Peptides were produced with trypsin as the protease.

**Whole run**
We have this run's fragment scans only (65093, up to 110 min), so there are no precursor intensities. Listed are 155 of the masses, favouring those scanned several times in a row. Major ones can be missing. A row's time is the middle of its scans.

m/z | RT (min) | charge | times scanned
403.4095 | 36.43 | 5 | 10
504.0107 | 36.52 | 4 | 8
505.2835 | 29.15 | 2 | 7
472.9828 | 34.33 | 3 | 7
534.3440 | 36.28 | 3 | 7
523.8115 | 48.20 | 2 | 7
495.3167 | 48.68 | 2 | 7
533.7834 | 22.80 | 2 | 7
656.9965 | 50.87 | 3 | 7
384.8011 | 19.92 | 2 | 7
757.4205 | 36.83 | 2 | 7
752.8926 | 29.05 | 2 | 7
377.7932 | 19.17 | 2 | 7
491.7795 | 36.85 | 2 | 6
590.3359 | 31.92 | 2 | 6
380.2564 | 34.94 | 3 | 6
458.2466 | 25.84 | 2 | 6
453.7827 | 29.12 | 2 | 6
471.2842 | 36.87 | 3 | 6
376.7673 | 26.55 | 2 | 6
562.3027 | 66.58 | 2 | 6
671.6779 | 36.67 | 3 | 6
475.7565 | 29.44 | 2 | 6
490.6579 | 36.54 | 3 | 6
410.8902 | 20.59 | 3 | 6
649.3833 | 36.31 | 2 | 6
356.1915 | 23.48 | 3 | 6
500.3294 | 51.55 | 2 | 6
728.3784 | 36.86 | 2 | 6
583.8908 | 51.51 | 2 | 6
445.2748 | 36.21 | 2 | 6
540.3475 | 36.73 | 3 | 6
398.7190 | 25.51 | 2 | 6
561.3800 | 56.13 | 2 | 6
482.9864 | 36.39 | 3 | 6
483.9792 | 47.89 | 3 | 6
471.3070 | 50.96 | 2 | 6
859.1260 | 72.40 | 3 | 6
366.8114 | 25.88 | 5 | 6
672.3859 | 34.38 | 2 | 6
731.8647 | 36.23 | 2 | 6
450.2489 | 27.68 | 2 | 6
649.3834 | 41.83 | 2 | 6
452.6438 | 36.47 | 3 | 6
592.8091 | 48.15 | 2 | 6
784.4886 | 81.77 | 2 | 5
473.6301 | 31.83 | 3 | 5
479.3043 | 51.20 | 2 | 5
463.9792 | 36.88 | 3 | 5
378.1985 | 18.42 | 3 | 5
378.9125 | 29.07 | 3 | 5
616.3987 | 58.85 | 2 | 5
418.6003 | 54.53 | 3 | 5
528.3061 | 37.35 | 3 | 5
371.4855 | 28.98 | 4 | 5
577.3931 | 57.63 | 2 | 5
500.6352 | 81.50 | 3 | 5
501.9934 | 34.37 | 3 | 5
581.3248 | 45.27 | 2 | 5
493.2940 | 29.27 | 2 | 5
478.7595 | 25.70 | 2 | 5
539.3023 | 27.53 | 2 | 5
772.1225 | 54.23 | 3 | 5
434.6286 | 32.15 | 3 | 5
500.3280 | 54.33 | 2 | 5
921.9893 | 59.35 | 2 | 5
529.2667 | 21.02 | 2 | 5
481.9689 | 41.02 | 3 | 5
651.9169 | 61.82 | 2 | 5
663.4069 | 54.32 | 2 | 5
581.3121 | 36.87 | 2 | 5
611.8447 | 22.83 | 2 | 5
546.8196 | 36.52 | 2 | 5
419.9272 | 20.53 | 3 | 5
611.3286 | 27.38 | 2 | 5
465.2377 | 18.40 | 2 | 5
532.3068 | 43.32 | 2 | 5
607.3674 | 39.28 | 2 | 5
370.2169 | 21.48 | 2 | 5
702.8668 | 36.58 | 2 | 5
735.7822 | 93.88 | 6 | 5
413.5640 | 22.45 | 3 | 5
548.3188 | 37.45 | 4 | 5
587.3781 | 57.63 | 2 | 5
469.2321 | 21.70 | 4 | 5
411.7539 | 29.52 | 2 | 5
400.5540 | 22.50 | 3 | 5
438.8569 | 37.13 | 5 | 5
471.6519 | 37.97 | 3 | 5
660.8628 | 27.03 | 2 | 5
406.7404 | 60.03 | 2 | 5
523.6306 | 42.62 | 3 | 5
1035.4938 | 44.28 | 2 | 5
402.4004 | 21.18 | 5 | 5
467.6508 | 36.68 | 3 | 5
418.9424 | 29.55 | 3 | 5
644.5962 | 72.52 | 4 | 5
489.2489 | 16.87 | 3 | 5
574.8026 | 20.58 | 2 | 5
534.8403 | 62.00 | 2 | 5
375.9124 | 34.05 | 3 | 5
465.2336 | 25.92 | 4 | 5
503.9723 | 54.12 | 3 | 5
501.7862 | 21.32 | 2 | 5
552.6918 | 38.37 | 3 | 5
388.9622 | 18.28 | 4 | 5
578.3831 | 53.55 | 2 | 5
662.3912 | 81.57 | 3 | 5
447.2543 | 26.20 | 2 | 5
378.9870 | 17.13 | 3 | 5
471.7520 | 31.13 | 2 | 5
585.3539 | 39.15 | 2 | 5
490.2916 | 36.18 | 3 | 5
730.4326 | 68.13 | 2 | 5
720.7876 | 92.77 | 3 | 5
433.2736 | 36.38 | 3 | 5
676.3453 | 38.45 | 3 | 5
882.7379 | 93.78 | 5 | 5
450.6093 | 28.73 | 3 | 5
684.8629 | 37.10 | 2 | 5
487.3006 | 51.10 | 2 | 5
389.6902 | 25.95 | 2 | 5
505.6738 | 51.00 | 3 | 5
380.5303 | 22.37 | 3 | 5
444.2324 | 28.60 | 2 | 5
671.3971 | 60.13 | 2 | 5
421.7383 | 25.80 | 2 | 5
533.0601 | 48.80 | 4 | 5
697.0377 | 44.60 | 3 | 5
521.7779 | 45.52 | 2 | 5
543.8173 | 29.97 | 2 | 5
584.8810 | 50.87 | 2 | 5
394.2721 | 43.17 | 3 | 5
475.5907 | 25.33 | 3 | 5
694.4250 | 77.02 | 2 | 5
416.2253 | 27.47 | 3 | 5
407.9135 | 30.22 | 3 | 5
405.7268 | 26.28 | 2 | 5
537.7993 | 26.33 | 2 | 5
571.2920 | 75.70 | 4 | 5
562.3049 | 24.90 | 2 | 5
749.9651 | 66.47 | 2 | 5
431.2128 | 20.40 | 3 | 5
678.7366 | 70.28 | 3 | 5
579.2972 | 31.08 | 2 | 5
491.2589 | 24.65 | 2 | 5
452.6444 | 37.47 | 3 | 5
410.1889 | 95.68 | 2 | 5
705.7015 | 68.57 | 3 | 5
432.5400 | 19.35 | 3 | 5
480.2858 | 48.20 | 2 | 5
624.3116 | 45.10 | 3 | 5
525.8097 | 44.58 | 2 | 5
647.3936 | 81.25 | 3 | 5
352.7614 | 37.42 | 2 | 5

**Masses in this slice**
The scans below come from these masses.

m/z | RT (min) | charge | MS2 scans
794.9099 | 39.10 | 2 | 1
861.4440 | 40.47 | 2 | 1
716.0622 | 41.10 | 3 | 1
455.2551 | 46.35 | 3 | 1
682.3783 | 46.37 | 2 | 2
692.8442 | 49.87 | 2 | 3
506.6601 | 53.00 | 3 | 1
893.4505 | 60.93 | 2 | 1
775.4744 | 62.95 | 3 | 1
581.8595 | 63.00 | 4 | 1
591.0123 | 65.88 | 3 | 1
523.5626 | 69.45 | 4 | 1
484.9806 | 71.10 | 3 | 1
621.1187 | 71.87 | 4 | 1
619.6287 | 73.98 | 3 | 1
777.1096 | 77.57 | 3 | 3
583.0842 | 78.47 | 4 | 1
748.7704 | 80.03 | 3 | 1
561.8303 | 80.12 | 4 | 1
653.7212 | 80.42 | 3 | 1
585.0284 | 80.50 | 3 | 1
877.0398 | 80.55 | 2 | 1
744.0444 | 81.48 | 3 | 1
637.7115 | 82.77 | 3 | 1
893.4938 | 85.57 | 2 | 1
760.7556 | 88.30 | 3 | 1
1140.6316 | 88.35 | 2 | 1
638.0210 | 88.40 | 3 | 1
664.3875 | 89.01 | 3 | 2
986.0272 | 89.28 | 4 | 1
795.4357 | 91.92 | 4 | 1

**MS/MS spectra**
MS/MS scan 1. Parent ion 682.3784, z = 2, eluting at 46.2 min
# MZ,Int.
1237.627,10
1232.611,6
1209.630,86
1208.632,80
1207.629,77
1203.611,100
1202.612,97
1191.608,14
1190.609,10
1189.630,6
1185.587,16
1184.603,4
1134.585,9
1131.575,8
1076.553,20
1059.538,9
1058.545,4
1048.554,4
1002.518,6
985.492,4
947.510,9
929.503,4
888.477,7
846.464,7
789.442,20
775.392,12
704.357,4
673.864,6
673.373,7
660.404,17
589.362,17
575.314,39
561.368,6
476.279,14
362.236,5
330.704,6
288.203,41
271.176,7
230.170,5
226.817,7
Shortlist:
1. (tmtpro)-GNIAEGTELR, probability 99%
Fragment annotation:
- y_2+, 288.20
- y_5+, 575.31
- b_8+, 1076.55
- b_5+, 789.44
- b_3+, 589.36
- b_4+, 660.40
- b_2+, 476.28
- y_7+, 775.39
- b_7+, 947.51
- b_6+, 846.46
- precursor-H2O++, 673.37
- y_2-NH3+, 271.18
- y_8+, 888.48
- precursor-NH3++, 673.86
- a_3+, 561.37
- y_9+, 1002.52
- b_9+, 1189.63
- b_1+, 362.24
- y_6+, 704.36
- y_9-NH3+, 985.49
- b_8-H2O+, 1058.55
- a_8+, 1048.55
- b_7-H2O+, 929.50

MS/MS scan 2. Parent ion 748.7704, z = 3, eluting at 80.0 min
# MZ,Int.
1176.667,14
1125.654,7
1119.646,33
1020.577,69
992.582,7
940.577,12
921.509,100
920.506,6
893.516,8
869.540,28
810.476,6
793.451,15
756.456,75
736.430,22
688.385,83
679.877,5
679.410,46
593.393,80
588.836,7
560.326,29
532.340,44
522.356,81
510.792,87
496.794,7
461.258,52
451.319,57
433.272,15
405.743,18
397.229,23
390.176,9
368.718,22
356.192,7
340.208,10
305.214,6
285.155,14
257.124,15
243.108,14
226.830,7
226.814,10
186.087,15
Shortlist:
1. (tmtpro)-QVFGGQVVGQALYAAK(tmtpro), probability 99%
Fragment annotation:
- b_6+, 921.51
- y_2+, 522.36
- y_3+, 593.39
- y_4+, 756.46
- b_7+, 1020.58
- y_1+, 451.32
- b_3+, 679.41
- b_2+, 532.34
- b_8+, 1119.65
- y_5+, 869.54
- b_4+, 736.43
- b_5+, 793.45
- b_1+, 433.27
- int GQA, 257.12
- int GQ, 186.09
- int GQV, 285.16
- b_9+, 1176.67
- int GGQ, 243.11
- y_6+, 940.58
- int FGGQ, 390.18
- a_6+, 893.52
- y_8+, 1125.65
- int VGQA, 356.19
- a_7+, 992.58
- intact tag, 305.21

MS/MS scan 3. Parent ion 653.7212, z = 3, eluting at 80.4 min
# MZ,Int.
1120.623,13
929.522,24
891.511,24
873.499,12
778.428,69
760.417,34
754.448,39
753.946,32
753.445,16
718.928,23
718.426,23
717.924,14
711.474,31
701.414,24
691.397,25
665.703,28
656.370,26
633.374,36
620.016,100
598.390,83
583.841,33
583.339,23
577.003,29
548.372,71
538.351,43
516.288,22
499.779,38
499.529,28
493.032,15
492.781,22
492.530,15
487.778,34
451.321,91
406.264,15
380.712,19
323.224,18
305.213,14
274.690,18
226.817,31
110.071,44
Shortlist:
1. (tmtpro)-DITGSITGAQLFK(tmtpro), probability 99%
Fragment annotation:
- y_1+, 451.32
- y_2+, 598.39
- b_5+, 778.43
- b_5-H2O+, 760.42
- y_3+, 711.47
- b_4+, 691.40
- b_6+, 891.51
- intact tag, 305.21
- b_9+, 1120.62
- b_6-H2O+, 873.50

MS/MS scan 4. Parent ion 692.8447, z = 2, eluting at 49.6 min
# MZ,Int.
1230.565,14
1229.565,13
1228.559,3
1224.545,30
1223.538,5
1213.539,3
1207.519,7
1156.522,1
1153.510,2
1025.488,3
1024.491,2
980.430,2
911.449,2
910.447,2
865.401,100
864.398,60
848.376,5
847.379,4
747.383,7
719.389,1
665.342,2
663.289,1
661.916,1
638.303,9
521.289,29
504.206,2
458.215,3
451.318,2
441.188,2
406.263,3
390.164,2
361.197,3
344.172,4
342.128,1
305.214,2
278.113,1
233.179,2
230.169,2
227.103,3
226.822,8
Shortlist:
1. (tmtpro)-TDPEYNWR, probability 99%
Fragment annotation:
- y_6+, 864.40
- b_2+, 521.29
- y_4+, 638.30
- b_4+, 747.38
- y_2-NH3+, 344.17
- y_6-NH3+, 847.38
- y_2+, 361.20
- b_1+, 406.26
- y_3-NH3+, 458.22
- intact tag, 305.21
- int PEYN, 504.21
- b_5+ M+1, 911.45
- b_6+, 1024.49
- b_5+, 910.45
- int PEY, 390.16
- int DPE, 342.13
- a_4+, 719.39

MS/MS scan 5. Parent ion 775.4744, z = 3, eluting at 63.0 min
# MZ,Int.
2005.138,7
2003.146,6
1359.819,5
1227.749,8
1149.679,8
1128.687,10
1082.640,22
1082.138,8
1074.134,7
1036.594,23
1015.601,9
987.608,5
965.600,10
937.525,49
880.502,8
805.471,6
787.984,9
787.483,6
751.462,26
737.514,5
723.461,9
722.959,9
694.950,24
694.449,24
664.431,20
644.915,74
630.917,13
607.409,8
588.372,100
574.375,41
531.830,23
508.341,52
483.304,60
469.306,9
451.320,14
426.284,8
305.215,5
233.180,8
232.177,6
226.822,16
Shortlist:
1. (tmtpro)-K(tmtpro)NNPLLVGESGVGK(tmtpro), probability 99%
Fragment annotation:
- b_5++, 588.37
- b_6++, 644.92
- b_3++, 483.30
- y_2+, 508.34
- y_7+, 937.53
- y_5+, 751.46
- b_7++ M+1, 694.95
- b_7++, 694.45
- y_8+, 1036.59
- b_4++, 531.83
- y_4+, 664.43
- y_1+, 451.32
- b_3+, 965.60
- b_8++ M+1, 723.46
- b_8++, 722.96
- b_9++ M+1, 787.98
- y_9+, 1149.68
- y_6+, 880.50
- y_3+, 607.41
- b_2++, 426.28
- b_9++, 787.48
- intact tag, 305.22
- b_1+, 737.51
- y_11+, 1359.82

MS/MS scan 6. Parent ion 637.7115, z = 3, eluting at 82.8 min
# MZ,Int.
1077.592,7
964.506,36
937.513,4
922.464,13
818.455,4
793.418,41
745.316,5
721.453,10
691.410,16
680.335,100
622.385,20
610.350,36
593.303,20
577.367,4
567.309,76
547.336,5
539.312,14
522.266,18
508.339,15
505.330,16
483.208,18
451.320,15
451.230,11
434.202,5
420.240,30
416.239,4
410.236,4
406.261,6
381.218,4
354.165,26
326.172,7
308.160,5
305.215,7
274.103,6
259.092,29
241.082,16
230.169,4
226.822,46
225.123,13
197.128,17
Shortlist:
1. (tmtpro)-TVWSADLLVNGK(tmtpro), probability 99%
Fragment annotation:
- b_6+, 964.51
- y_3+, 622.39
- b_3+, 691.41
- b_2+, 505.33
- y_2+, 508.34
- y_1+, 451.32
- y_4+, 721.45
- b_7+, 1077.59
- intact tag, 305.22
- b_1+, 406.26

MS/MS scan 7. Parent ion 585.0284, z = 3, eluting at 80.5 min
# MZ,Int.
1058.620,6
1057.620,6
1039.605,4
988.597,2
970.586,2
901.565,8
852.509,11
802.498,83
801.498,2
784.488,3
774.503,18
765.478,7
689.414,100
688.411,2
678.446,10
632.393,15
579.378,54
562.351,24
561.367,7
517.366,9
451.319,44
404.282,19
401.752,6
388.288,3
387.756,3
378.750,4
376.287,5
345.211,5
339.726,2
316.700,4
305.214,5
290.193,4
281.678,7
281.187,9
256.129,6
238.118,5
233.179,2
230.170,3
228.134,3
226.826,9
Shortlist:
1. (tmtpro)-VLDGIVSSVQK(tmtpro), probability 99%
Fragment annotation:
- b_4+, 689.41
- b_5+, 802.50
- y_2+, 579.38
- y_1+, 451.32
- y_2-NH3+, 562.35
- b_1+, 404.28
- a_5+, 774.50
- b_3+, 632.39
- y_5+, 852.51
- y_3+, 678.45
- b_2+, 517.37
- b_6+, 901.57
- y_2-NH3++, 281.68
- y_4+, 765.48
- y_2-H2O+, 561.37
- b_8-H2O+ M+1, 1058.62
- b_8-H2O+, 1057.62
- intact tag, 305.21
- a_1+, 376.29
- y_2++, 290.19
- b_5-H2O+, 784.49
- int VQ, 228.13
- b_7-H2O+, 970.59
- b_7+, 988.60
- y_3++, 339.73

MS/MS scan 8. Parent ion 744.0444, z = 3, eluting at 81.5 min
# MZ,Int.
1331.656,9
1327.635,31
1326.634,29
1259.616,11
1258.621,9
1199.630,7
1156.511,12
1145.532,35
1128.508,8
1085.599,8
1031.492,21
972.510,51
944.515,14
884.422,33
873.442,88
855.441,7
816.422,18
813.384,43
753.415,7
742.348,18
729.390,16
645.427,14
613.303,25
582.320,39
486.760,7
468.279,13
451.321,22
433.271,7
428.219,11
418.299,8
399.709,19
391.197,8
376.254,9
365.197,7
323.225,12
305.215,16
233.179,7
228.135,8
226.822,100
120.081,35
Shortlist:
1. (tmtpro)-YNFSGVLNFAAESHVDR, probability 99%
Fragment annotation:
- b_5+, 873.44
- b_6+, 972.51
- y_7+, 813.38
- b_2+, 582.32
- y_10+, 1145.53
- Imm-F, 120.08
- y_8+, 884.42
- y_5+, 613.30
- y_9+, 1031.49
- y_6+, 742.35
- b_4+, 816.42
- b_3+, 729.39
- intact tag, 305.22
- a_6+, 944.52
- b_1+, 468.28
- y_11+ M+1, 1259.62
- y_11+, 1258.62
- y_10-NH3+, 1128.51
- int FSGV, 391.20
- int LN, 228.14
- b_7+, 1085.60
- b_8+, 1199.63

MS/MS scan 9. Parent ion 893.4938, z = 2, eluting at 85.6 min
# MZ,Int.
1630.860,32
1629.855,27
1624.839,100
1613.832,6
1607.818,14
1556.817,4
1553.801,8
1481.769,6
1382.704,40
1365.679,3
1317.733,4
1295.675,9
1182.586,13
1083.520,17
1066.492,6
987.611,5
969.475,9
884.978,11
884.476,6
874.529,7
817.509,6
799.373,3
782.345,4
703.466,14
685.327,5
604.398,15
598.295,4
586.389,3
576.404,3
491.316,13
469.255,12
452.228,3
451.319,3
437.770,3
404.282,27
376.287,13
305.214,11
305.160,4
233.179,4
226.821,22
Shortlist:
1. (tmtpro)-VSLVNGLNSEFFR, probability 99%
Fragment annotation:
- y_12+, 1382.70
- b_1+, 404.28
- y_9+, 1083.52
- b_3+, 604.40
- b_4+, 703.47
- a_1+, 376.29
- b_2+, 491.32
- y_10+, 1182.59
- y_3+, 469.26
- precursor-NH3++, 884.98
- intact tag, 305.21
- y_11+, 1295.68
- y_8+, 969.48
- b_6+, 874.53
- y_9-NH3+, 1066.49
- b_5+, 817.51
- b_7+, 987.61
- y_5+, 685.33
- b_10+, 1317.73
- y_2-NH3+, 305.16
- y_6-NH3+, 782.35
- y_4+, 598.30
- y_3-NH3+, 452.23
- y_6+, 799.37
- y_12-NH3+, 1365.68
- a_3+, 576.40
- b_3-H2O+, 586.39

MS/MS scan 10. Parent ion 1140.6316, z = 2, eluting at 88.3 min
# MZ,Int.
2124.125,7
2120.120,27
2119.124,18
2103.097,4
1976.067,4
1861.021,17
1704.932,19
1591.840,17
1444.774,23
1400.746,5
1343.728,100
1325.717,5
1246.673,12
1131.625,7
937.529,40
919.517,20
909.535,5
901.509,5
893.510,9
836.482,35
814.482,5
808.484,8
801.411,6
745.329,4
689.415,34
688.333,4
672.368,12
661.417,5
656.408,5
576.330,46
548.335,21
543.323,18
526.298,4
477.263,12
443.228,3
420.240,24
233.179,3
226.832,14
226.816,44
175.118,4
Shortlist:
1. (tmtpro)-DGVLFTPPFTSSALPGITR, probability 99%
Fragment annotation:
- y_13+, 1343.73
- b_3+, 576.33
- b_6+, 937.53
- b_5+, 836.48
- b_4+, 689.42
- b_1+, 420.24
- y_14+, 1444.77
- a_3+, 548.34
- b_6-H2O+, 919.52
- y_16+, 1704.93
- y_5+, 543.32
- y_15+, 1591.84
- y_18+, 1861.02
- y_12+, 1246.67
- y_13++, 672.37
- b_2+, 477.26
- a_5+, 808.48
- b_8+, 1131.63
- a_4+, 661.42
- a_6+, 909.54
- y_13-H2O+, 1325.72
- y_6+, 656.41
- y_8+, 814.48
- y_9+, 901.51
- y_1+, 175.12
- y_5-NH3+, 526.30
- int FTPP, 443.23

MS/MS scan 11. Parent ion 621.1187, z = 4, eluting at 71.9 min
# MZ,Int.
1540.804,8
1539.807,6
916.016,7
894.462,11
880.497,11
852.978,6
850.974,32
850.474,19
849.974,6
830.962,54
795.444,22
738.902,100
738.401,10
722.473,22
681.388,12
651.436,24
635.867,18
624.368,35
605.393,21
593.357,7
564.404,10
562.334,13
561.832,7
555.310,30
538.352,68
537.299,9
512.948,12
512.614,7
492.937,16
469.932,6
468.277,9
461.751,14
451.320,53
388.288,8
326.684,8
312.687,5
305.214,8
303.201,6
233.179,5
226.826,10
Shortlist:
1. (tmtpro)-YSPYK(tmtpro)NDIAVAISK(tmtpro), probability 99%
Fragment annotation:
- b_7++, 738.90
- y_2+, 538.35
- b_9++, 830.96
- y_1+, 451.32
- b_5++, 624.37
- b_2+, 555.31
- y_3+, 651.44
- b_8++, 795.44
- y_4+, 722.47
- b_6++, 681.39
- b_10++, 880.50
- b_2-H2O+, 537.30
- b_1+, 468.28
- intact tag, 305.21
- b_11++, 916.02

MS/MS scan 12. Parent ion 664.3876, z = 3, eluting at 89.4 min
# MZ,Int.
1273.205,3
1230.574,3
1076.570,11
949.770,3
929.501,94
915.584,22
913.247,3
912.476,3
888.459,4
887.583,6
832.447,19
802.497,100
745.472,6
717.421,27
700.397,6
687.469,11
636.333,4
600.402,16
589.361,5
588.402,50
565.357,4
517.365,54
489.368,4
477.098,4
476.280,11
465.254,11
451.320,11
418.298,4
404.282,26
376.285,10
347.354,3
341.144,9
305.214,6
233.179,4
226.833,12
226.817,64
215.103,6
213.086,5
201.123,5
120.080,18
Shortlist:
1. (tmtpro)-VLAVDLFPDQLTVTR, probability 99%
Fragment annotation:
- b_5+, 802.50
- y_8+, 929.50
- b_2+, 517.37
- b_3+, 588.40
- y_6+, 717.42
- b_1+, 404.28
- b_6+, 915.58
- y_7+, 832.45
- Imm-F, 120.08
- y_9+, 1076.57
- y_8++, 465.25
- y_4+, 476.28
- b_4+, 687.47
- a_1+, 376.29
- int PDQ, 341.14
- intact tag, 305.21
- a_6+, 887.58
- int VD, 215.10
- y_6-NH3+, 700.40
- y_5+, 589.36
- int PD, 213.09
- int TV, 201.12
- a_2+, 489.37
- y_8-NH3+, 912.48

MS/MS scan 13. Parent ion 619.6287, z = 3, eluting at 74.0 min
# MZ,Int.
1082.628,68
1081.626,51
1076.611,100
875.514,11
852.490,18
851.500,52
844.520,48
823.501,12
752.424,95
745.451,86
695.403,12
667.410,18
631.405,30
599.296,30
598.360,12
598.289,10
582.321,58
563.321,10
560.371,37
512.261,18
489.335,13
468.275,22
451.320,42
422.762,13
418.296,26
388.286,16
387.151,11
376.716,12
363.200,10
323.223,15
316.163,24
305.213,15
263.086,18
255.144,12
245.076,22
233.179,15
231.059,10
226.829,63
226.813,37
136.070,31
Shortlist:
1. (tmtpro)-YNLGVVGDDELDDE, probability 90%
Fragment annotation:
- b_4+, 752.42
- b_2+, 582.32
- b_5+, 851.50
- y_2-H2O+, 245.08
- b_1+, 468.28
- y_2+, 263.09
- a_3+, 667.41
- intact tag, 305.21
- b_3+, 695.40
- a_5+, 823.50
- int VGDD, 387.15

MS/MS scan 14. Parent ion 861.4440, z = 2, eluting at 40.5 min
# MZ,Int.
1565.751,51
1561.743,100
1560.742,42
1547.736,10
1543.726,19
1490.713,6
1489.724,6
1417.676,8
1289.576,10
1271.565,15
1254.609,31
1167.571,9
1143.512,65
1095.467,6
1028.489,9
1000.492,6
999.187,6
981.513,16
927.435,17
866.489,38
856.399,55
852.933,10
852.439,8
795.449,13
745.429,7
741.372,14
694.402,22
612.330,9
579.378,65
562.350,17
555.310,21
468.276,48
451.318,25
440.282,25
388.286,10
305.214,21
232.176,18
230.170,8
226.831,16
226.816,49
Shortlist:
1. (tmtpro)-YSGEDATDQK(tmtpro), probability 99%
Fragment annotation:
- y_2+, 579.38
- b_8+, 1143.51
- b_5+, 856.40
- b_1+, 468.28
- y_5+, 866.49
- y_9+, 1254.61
- y_1+, 451.32
- a_1+, 440.28
- y_3+, 694.40
- b_2+, 555.31
- intact tag, 305.21
- y_2-NH3+, 562.35
- b_6+, 927.44
- y_6+, 981.51
- b_9+, 1271.57
- b_4+, 741.37
- y_4+, 795.45
- precursor-NH3++, 852.93
- y_8+, 1167.57
- b_7+, 1028.49
- b_3+, 612.33
- precursor-H2O++, 852.44
- a_7+, 1000.49

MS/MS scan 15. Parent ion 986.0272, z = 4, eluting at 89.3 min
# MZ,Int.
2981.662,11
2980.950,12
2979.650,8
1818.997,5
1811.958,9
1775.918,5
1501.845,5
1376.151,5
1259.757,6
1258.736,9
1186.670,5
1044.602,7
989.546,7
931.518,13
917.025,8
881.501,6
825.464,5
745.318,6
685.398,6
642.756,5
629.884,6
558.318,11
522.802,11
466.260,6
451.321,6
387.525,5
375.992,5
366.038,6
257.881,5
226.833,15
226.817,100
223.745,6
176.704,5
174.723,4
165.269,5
Shortlist:
1. (tmtpro)-VNNIGEIAAAGADM(ox)FVAGSAIFDQPDYK(tmtpro)K(tmtpro), probability 90%
Fragment annotation:
- b_6+, 931.52
- y_10++, 917.03
- b_7+, 1044.60
- y_9++, 881.50
- y_5++, 629.88
- y_1+, 451.32
- y_6-NH3++, 685.40
- b_9+, 1186.67
- y_7+, 1501.85

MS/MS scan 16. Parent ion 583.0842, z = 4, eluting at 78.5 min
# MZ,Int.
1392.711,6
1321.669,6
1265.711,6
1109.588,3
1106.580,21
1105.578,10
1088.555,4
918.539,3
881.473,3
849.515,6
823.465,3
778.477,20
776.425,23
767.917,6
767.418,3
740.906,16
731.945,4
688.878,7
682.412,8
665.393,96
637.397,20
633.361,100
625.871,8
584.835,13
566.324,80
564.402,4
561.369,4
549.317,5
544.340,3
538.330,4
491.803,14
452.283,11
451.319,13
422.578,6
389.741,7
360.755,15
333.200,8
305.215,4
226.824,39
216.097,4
Shortlist:
1. (tmtpro)-FNVLASQPADFDRIK(tmtpro), probability 99%
Fragment annotation:
- y_8++, 633.36
- b_3+, 665.39
- b_2+, 566.32
- y_11++, 776.43
- b_4+, 778.48
- a_3+, 637.40
- y_10++, 740.91
- y_3++, 360.76
- y_5++, 491.80
- y_7++, 584.84
- y_1+, 451.32
- b_1+, 452.28
- y_9-NH3++, 688.88
- y_8+, 1265.71
- b_5+, 849.52
- y_8+++, 422.58
- y_11-NH3++, 767.92
- y_6++, 549.32
- y_2+, 564.40
- intact tag, 305.22
- a_2+, 538.33
- int SQ, 216.10
- y_11-H2O++, 767.42
- b_6-H2O+, 918.54

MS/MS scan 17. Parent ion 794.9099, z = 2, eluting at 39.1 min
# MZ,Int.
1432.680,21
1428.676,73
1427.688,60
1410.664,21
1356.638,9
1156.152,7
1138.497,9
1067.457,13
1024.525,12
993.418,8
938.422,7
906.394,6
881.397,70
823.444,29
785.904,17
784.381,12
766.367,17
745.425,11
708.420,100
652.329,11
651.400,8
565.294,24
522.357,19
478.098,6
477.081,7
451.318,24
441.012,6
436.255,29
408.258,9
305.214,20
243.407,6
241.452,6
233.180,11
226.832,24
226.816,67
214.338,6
Shortlist:
1. (tmtpro)-MESNN(deam)GEAK(tmtpro), probability 99%
Fragment annotation:
- y_4+, 708.42
- b_5+, 881.40
- b_1+, 436.26
- y_5+, 823.44
- b_2+, 565.29
- y_1+, 451.32
- intact tag, 305.21
- y_2+, 522.36
- b_4+, 766.37
- precursor-H2O++, 785.90
- b_7+, 1067.46
- y_7+, 1024.53
- b_3+, 652.33
- a_1+, 408.26
- b_8+, 1138.50
- y_3+, 651.40
- b_6+, 938.42

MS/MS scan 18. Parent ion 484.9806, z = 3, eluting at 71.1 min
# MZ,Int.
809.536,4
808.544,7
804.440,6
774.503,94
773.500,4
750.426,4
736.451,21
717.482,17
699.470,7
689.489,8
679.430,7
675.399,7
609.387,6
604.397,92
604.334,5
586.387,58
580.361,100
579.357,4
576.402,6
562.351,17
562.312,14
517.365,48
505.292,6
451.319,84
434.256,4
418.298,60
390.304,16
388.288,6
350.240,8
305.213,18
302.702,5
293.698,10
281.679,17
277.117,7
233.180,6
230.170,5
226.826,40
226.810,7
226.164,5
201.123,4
Shortlist:
1. (tmtpro)-IVSLGVEK(tmtpro), probability 99%
Fragment annotation:
- y_2+, 580.36
- b_5+, 774.50
- b_3+, 604.40
- y_1+, 451.32
- b_1+, 418.30
- b_3-H2O+, 586.39
- b_2+, 517.37
- y_4+, 736.45
- intact tag, 305.21
- y_2-H2O++, 281.68
- b_4+, 717.48
- y_2-H2O+, 562.35
- a_1+, 390.30
- a_4+, 689.49
- y_3+, 679.43
- b_4-H2O+, 699.47
- a_3+, 576.40
- y_1++, 226.16
- int SL, 201.12

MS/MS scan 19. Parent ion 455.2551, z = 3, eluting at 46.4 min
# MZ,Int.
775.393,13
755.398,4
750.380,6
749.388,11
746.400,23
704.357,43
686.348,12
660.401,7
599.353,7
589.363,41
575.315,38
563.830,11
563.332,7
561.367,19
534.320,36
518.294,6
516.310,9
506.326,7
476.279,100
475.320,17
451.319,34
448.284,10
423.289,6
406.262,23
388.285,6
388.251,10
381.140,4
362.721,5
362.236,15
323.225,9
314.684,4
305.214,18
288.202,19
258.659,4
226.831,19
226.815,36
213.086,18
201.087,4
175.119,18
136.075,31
The same neutral mass as scan 1, in a different charge state and at about the same time. The peaks in common include scan 1's b_1+, b_2+, b_3+, b_4+, y_2+, y_5+, y_6+ and y_7+.
Shortlist:
1. (tmtpro)-GNIAEGTELR, probability 99%
Fragment annotation:
- b_2+, 476.28
- y_6+, 704.36
- b_3+, 589.36
- y_5+, 575.32
- a_3+, 561.37
- y_2+, 288.20
- intact tag, 305.21
- y_1+, 175.12
- b_1+, 362.24
- y_7+, 775.39
- y_6-H2O+, 686.35
- a_2+, 448.28
- b_4+, 660.40
- y_4+, 518.29
- int AE, 201.09

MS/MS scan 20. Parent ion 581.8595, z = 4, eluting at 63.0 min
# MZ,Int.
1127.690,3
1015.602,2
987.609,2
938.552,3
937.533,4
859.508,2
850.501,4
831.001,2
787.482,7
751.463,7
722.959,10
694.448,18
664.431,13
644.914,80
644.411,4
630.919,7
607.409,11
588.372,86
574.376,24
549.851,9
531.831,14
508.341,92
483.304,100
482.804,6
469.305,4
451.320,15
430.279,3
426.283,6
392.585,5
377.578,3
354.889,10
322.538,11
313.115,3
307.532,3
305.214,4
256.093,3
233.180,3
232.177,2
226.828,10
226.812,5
The same neutral mass as scan 5, in a different charge state and at about the same time. Recurring here: scan 5's b_8++, b_9++, y_1+, y_2+, y_3+, y_4+, y_5+ and y_7+.
Shortlist:
1. (tmtpro)-K(tmtpro)NNPLLVGESGVGK(tmtpro), probability 99%
Fragment annotation:
- b_3++, 483.30
- y_2+, 508.34
- b_5++, 588.37
- b_6++, 644.91
- b_7++, 694.45
- y_1+, 451.32
- b_4++, 531.83
- y_4+, 664.43
- y_3+, 607.41
- b_8++, 722.96
- b_9++, 787.48
- y_5+, 751.46
- b_2++, 426.28
- intact tag, 305.21
- b_11-H2O++, 850.50
- y_7+, 937.53
- b_10++, 831.00
- b_11++, 859.51

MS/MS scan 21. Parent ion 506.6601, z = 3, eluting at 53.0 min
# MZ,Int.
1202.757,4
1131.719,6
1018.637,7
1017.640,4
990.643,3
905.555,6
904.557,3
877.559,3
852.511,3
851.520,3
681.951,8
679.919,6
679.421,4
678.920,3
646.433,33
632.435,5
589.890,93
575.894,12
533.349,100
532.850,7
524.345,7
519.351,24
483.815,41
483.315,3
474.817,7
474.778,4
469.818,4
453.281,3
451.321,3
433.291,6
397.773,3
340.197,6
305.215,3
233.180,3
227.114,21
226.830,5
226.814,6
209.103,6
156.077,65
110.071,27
Shortlist:
1. (tmtpro)-GK(tmtpro)ATVILAH, probability 99%
Fragment annotation:
- b_5++, 533.35
- b_6++, 589.89
- y_1+, 156.08
- b_4++, 483.82
- b_7++, 646.43
- Imm-H, 110.07
- y_2+, 227.11
- b_8++, 681.95
- b_5-H2O++, 524.35
- b_3++, 433.29
- y_2-H2O+, 209.10
- y_3+, 340.20
- intact tag, 305.22
- y_4+, 453.28
- b_2++, 397.77

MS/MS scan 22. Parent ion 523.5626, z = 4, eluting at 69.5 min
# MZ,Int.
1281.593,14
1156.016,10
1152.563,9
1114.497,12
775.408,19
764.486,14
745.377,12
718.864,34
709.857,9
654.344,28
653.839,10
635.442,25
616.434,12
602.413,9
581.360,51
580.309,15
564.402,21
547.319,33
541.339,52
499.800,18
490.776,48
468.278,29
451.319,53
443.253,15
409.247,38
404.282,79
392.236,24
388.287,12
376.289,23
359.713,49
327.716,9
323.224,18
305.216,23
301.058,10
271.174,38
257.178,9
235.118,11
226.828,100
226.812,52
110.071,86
Shortlist:
1. (tmtpro)-YLHVYIPHEALK(tmtpro), probability 99%
Fragment annotation:
- Imm-H, 110.07
- y_1+, 451.32
- b_2+, 581.36
- b_3++, 359.71
- b_5++, 490.78
- b_4++, 409.25
- b_6++, 547.32
- b_1+, 468.28
- y_3+, 635.44
- intact tag, 305.22
- y_2+, 564.40
- y_6++, 499.80
- b_8+++, 443.25
- y_4+, 764.49
- int PH, 235.12

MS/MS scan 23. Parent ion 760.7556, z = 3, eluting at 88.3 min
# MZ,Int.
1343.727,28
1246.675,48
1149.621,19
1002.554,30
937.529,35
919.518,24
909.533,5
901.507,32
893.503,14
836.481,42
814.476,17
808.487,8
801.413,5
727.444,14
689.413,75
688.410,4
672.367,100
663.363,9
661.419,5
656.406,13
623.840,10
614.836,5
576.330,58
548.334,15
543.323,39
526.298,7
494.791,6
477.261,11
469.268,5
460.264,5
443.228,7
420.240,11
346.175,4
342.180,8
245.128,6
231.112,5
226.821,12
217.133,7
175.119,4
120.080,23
Same neutral mass as scan 10, at another charge and at about the same time. Shared peaks include that scan's y_1+, y_5+, y_6+, y_8+, y_9+, y_12+, y_13+ and y_13++.
Shortlist:
1. (tmtpro)-DGVLFTPPFTSSALPGITR, probability 99%
Fragment annotation:
- y_13++, 672.37
- b_4+, 689.41
- b_3+, 576.33
- y_12+, 1246.68
- b_5+, 836.48
- y_5+, 543.32
- b_6+, 937.53
- y_9+, 901.51
- y_10+, 1002.55
- y_13+, 1343.73
- b_6-H2O+, 919.52
- Imm-F, 120.08
- y_11+, 1149.62
- y_8+, 814.48
- a_3+, 548.33
- y_7+, 727.44
- y_17-H2O++, 893.50
- y_6+, 656.41
- b_2+, 477.26
- b_1+, 420.24
- y_12++, 623.84
- y_13-H2O++, 663.36
- int PPF, 342.18
- a_5+, 808.49
- int FTPP, 443.23
- y_5-NH3+, 526.30
- int PF-CO, 217.13
- int PF, 245.13
- a_6+, 909.53
- y_12-H2O++, 614.84
- a_4+, 661.42
- int FTP, 346.18
- y_1+, 175.12

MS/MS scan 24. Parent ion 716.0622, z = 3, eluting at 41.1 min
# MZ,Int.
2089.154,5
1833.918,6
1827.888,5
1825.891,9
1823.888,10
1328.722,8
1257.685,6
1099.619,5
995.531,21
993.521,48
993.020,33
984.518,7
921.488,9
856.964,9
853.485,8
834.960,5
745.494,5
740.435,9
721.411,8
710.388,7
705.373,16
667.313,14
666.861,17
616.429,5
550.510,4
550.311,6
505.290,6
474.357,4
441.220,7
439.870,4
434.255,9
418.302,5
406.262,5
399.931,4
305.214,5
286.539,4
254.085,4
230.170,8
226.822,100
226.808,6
Shortlist:
1. (tmtpro)-EAAEIAGTK(tmtpro)PEHER, probability 99%
Fragment annotation:
- b_4+, 705.37
- y_5+, 667.31
- b_9++, 740.44
- b_1+, 434.26
- y_13++, 856.96
- y_9+, 1328.72
- b_11++, 853.49
- y_10++, 721.41
- y_3+, 441.22
- precursor-NH3+++, 710.39
- y_8+, 1257.69
- b_2+, 505.29
- y_6++, 550.31
- a_1+, 406.26
- y_6+, 1099.62
- intact tag, 305.21

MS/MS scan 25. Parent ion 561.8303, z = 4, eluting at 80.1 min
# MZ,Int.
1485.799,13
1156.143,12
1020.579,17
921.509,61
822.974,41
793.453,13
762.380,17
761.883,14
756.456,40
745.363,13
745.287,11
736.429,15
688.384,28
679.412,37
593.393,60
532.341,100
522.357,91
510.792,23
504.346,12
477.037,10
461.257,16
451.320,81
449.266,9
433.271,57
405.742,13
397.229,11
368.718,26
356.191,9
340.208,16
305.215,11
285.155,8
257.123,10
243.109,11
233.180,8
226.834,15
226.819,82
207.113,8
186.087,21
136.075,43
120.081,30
The same neutral mass as scan 2, in a different charge state and at about the same time. The peaks in common include that scan's b_4+, b_5+, b_6+, b_7+, y_1+, y_2+, y_3+ and y_4+.
Shortlist:
1. (tmtpro)-QVFGGQVVGQALYAAK(tmtpro), probability 99%
Fragment annotation:
- b_2+, 532.34
- y_2+, 522.36
- y_1+, 451.32
- b_6+, 921.51
- y_3+, 593.39
- b_1+, 433.27
- Imm-Y, 136.08
- y_4+, 756.46
- b_3+, 679.41
- Imm-F, 120.08
- int GQ, 186.09
- b_7+, 1020.58
- b_4+, 736.43
- b_5+, 793.45
- a_2+, 504.35
- int GGQ, 243.11
- intact tag, 305.22
- int GQA, 257.12
- int VGQA, 356.19
- int GQV, 285.16

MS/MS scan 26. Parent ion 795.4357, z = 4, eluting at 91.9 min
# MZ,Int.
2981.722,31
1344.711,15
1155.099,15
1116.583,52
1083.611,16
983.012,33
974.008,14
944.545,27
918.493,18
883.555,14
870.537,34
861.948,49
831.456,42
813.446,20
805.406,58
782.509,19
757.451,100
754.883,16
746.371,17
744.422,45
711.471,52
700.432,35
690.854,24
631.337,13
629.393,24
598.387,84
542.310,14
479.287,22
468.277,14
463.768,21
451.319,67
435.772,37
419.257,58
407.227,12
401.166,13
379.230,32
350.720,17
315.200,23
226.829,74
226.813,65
Shortlist:
1. (tmtpro)-NPLAGISGSIELLTQTVNNDDDRK(tmtpro), probability 99%
Fragment annotation:
- b_5+, 757.45
- y_1+, 451.32
- y_11++, 805.41
- b_1+, 419.26
- y_12++, 861.95
- b_4+, 700.43
- b_6+, 870.54
- y_14++, 983.01
- y_9++, 690.85
- b_3+, 629.39
- y_13++, 918.49
- y_10-NH3++, 746.37
- y_10++, 754.88
- b_9-H2O+, 1083.61
- y_18++, 1155.10
- y_14-H2O++, 974.01
Probable second peptide in the scan: (tmtpro)-YYLSLGDLDSATALFK(tmtpro)/3 at m/z 795.78, with y_2+ 598.39, b_2+ 631.34, y_3+ 711.47, b_3+ 744.42, y_4+ 782.51, b_4+ 831.46, y_5+ 883.56, b_5+ 944.55, b_7+ 1116.58

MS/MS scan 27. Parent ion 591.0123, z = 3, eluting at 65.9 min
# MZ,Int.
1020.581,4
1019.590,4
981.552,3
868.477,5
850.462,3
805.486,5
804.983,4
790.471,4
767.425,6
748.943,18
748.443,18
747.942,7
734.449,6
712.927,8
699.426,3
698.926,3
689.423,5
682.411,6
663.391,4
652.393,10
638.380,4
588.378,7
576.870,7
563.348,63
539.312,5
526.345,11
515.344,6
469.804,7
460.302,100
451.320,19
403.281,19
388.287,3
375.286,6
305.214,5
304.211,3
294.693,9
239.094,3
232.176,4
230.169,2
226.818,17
Shortlist:
1. (tmtpro)-SFVETLTTHK(tmtpro), probability 99%
Fragment annotation:
- y_1+, 451.32
- y_2++, 294.69
- y_2+, 588.38
- b_4+, 767.43
- b_5+, 868.48
- y_3+, 689.42
- intact tag, 305.21
- b_2+, 539.31
- y_4+, 790.47
- b_3+, 638.38
- b_5-H2O+, 850.46
- b_6+, 981.55

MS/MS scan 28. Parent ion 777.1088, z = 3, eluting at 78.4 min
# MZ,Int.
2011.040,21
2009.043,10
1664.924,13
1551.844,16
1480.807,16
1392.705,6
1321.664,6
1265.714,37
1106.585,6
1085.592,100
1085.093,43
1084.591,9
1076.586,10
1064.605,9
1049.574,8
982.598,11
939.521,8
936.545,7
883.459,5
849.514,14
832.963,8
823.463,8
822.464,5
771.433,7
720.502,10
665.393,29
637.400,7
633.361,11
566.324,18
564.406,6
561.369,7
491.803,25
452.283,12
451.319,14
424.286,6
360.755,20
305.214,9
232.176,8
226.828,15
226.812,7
The same neutral mass as scan 16, at another charge and at about the same time. Recurring here: scan 16's b_3+, b_5+, y_1+, y_2+, y_3++, y_5++, y_8+ and y_8++.
Shortlist:
1. (tmtpro)-FNVLASQPADFDRIK(tmtpro), probability 99%
Fragment annotation:
- y_8+, 1265.71
- b_3+, 665.39
- y_5++, 491.80
- y_3++, 360.76
- b_2+, 566.32
- y_10+, 1480.81
- y_11+, 1551.84
- b_5+, 849.51
- y_1+, 451.32
- y_12+, 1664.92
- b_1+, 452.28
- y_5+, 982.60
- y_8++, 633.36
- y_3+, 720.50
- b_7+, 1064.61
- intact tag, 305.21
- y_14++, 939.52
- y_12++, 832.96
- precursor-NH3+++, 771.43
- a_3+, 637.40
- b_6+, 936.55
- a_1+, 424.29
- y_2+, 564.41
- b_13++, 883.46

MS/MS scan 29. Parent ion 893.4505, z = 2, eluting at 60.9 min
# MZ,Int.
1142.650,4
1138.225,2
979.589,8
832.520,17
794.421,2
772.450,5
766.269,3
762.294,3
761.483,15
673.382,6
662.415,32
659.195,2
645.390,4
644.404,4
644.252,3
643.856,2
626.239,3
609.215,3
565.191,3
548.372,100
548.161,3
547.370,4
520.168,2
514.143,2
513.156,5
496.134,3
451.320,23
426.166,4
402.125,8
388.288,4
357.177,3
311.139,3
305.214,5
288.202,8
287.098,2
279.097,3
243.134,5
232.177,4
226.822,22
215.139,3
Shortlist:
1. LENGDDYFAVNPK(tmtpro), probability 99%
Fragment annotation:
- y_2+, 548.37
- y_3+, 662.42
- y_1+, 451.32
- y_5+, 832.52
- y_4+, 761.48
- y_6+, 979.59
- int NGDD, 402.13
- intact tag, 305.21
- b_2+, 243.13
- y_3-NH3+, 645.39
- y_3-H2O+, 644.40
- int DYF, 426.17
- y_7+, 1142.65
- a_2+, 215.14
- b_6+, 644.25
- b_6-H2O+, 626.24
- b_3+, 357.18
- int YF, 311.14
- int DY, 279.10
- int NGD, 287.10

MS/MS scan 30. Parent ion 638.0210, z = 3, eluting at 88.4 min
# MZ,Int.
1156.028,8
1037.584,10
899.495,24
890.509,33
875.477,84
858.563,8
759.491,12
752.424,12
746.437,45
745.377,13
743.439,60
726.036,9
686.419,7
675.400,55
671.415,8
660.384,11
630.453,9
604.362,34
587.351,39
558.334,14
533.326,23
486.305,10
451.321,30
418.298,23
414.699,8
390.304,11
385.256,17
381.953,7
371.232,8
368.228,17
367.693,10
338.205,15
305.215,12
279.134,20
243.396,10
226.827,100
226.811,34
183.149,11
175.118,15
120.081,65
Shortlist:
1. (tmtpro)-IDAAAEFFGVTTPIR, probability 99%
Fragment annotation:
- b_6+, 875.48
- Imm-F, 120.08
- y_7+, 743.44
- b_4+, 675.40
- b_5+, 746.44
- y_5+, 587.35
- b_3+, 604.36
- y_8+, 890.51
- b_2+, 533.33
- b_1+, 418.30
- y_3+, 385.26
- y_3-NH3+, 368.23
- y_1+, 175.12
- intact tag, 305.22
- a_1+, 390.30
- y_4+, 486.31
- y_9+, 1037.58
- y_6+, 686.42

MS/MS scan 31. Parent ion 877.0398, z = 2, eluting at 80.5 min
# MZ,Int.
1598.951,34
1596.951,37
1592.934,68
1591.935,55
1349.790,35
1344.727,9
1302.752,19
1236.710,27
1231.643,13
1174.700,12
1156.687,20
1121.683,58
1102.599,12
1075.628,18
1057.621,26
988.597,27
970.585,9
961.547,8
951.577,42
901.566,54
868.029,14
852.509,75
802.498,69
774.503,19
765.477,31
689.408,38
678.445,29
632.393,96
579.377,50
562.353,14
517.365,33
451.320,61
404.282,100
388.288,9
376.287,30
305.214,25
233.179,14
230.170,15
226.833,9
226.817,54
Same neutral mass as scan 7, at another charge and at about the same time. Recurring here: that scan's b_5+, b_6+, b_7+, y_1+, y_2+, y_3+, y_4+ and y_5+.
Shortlist:
1. (tmtpro)-VLDGIVSSVQK(tmtpro), probability 99%
Fragment annotation:
- b_1+, 404.28
- b_3+, 632.39
- y_5+, 852.51
- b_5+, 802.50
- y_1+, 451.32
- y_8+, 1121.68
- b_6+, 901.57
- y_2+, 579.38
- y_6+, 951.58
- b_4+, 689.41
- y_10+, 1349.79
- b_2+, 517.37
- y_4+, 765.48
- a_1+, 376.29
- y_3+, 678.45
- b_7+, 988.60
- y_9+, 1236.71
- b_8-H2O+, 1057.62
- intact tag, 305.21
- b_9-H2O+, 1156.69
- a_5+, 774.50
- b_10+, 1302.75
- b_8+, 1075.63
- y_2-NH3+, 562.35
- precursor-H2O++, 868.03
- b_9+, 1174.70
- b_7-H2O+, 970.59

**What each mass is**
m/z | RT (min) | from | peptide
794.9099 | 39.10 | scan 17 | (tmtpro)-MESNN(deam)GEAK(tmtpro)
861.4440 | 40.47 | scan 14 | (tmtpro)-YSGEDATDQK(tmtpro)
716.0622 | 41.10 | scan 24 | (tmtpro)-EAAEIAGTK(tmtpro)PEHER
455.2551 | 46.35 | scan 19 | (tmtpro)-GNIAEGTELR
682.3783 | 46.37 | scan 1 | (tmtpro)-GNIAEGTELR
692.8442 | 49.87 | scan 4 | (tmtpro)-TDPEYNWR
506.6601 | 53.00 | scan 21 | (tmtpro)-GK(tmtpro)ATVILAH
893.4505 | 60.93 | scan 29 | LENGDDYFAVNPK(tmtpro)
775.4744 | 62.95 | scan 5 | (tmtpro)-K(tmtpro)NNPLLVGESGVGK(tmtpro)
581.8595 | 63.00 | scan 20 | (tmtpro)-K(tmtpro)NNPLLVGESGVGK(tmtpro)
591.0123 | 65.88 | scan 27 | (tmtpro)-SFVETLTTHK(tmtpro)
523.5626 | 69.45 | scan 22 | (tmtpro)-YLHVYIPHEALK(tmtpro)
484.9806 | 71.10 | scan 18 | (tmtpro)-IVSLGVEK(tmtpro)
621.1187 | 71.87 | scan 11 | (tmtpro)-YSPYK(tmtpro)NDIAVAISK(tmtpro)
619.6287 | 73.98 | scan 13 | (tmtpro)-YNLGVVGDDELDDE
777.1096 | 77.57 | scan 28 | (tmtpro)-FNVLASQPADFDRIK(tmtpro)
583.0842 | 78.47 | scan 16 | (tmtpro)-FNVLASQPADFDRIK(tmtpro)
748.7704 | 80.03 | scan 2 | (tmtpro)-QVFGGQVVGQALYAAK(tmtpro)
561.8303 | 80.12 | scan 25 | (tmtpro)-QVFGGQVVGQALYAAK(tmtpro)
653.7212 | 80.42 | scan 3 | (tmtpro)-DITGSITGAQLFK(tmtpro)
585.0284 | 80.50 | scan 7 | (tmtpro)-VLDGIVSSVQK(tmtpro)
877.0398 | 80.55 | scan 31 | (tmtpro)-VLDGIVSSVQK(tmtpro)
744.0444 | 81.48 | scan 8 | (tmtpro)-YNFSGVLNFAAESHVDR
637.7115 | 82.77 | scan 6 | (tmtpro)-TVWSADLLVNGK(tmtpro)
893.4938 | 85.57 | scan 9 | (tmtpro)-VSLVNGLNSEFFR
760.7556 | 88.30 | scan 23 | (tmtpro)-DGVLFTPPFTSSALPGITR
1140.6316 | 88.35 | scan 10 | (tmtpro)-DGVLFTPPFTSSALPGITR
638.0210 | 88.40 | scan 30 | (tmtpro)-IDAAAEFFGVTTPIR
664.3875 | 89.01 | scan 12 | (tmtpro)-VLAVDLFPDQLTVTR
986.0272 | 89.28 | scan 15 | (tmtpro)-VNNIGEIAAAGADM(ox)FVAGSAIFDQPDYK(tmtpro)K(tmtpro)
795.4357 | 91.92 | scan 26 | (tmtpro)-NPLAGISGSIELLTQTVNNDDDRK(tmtpro)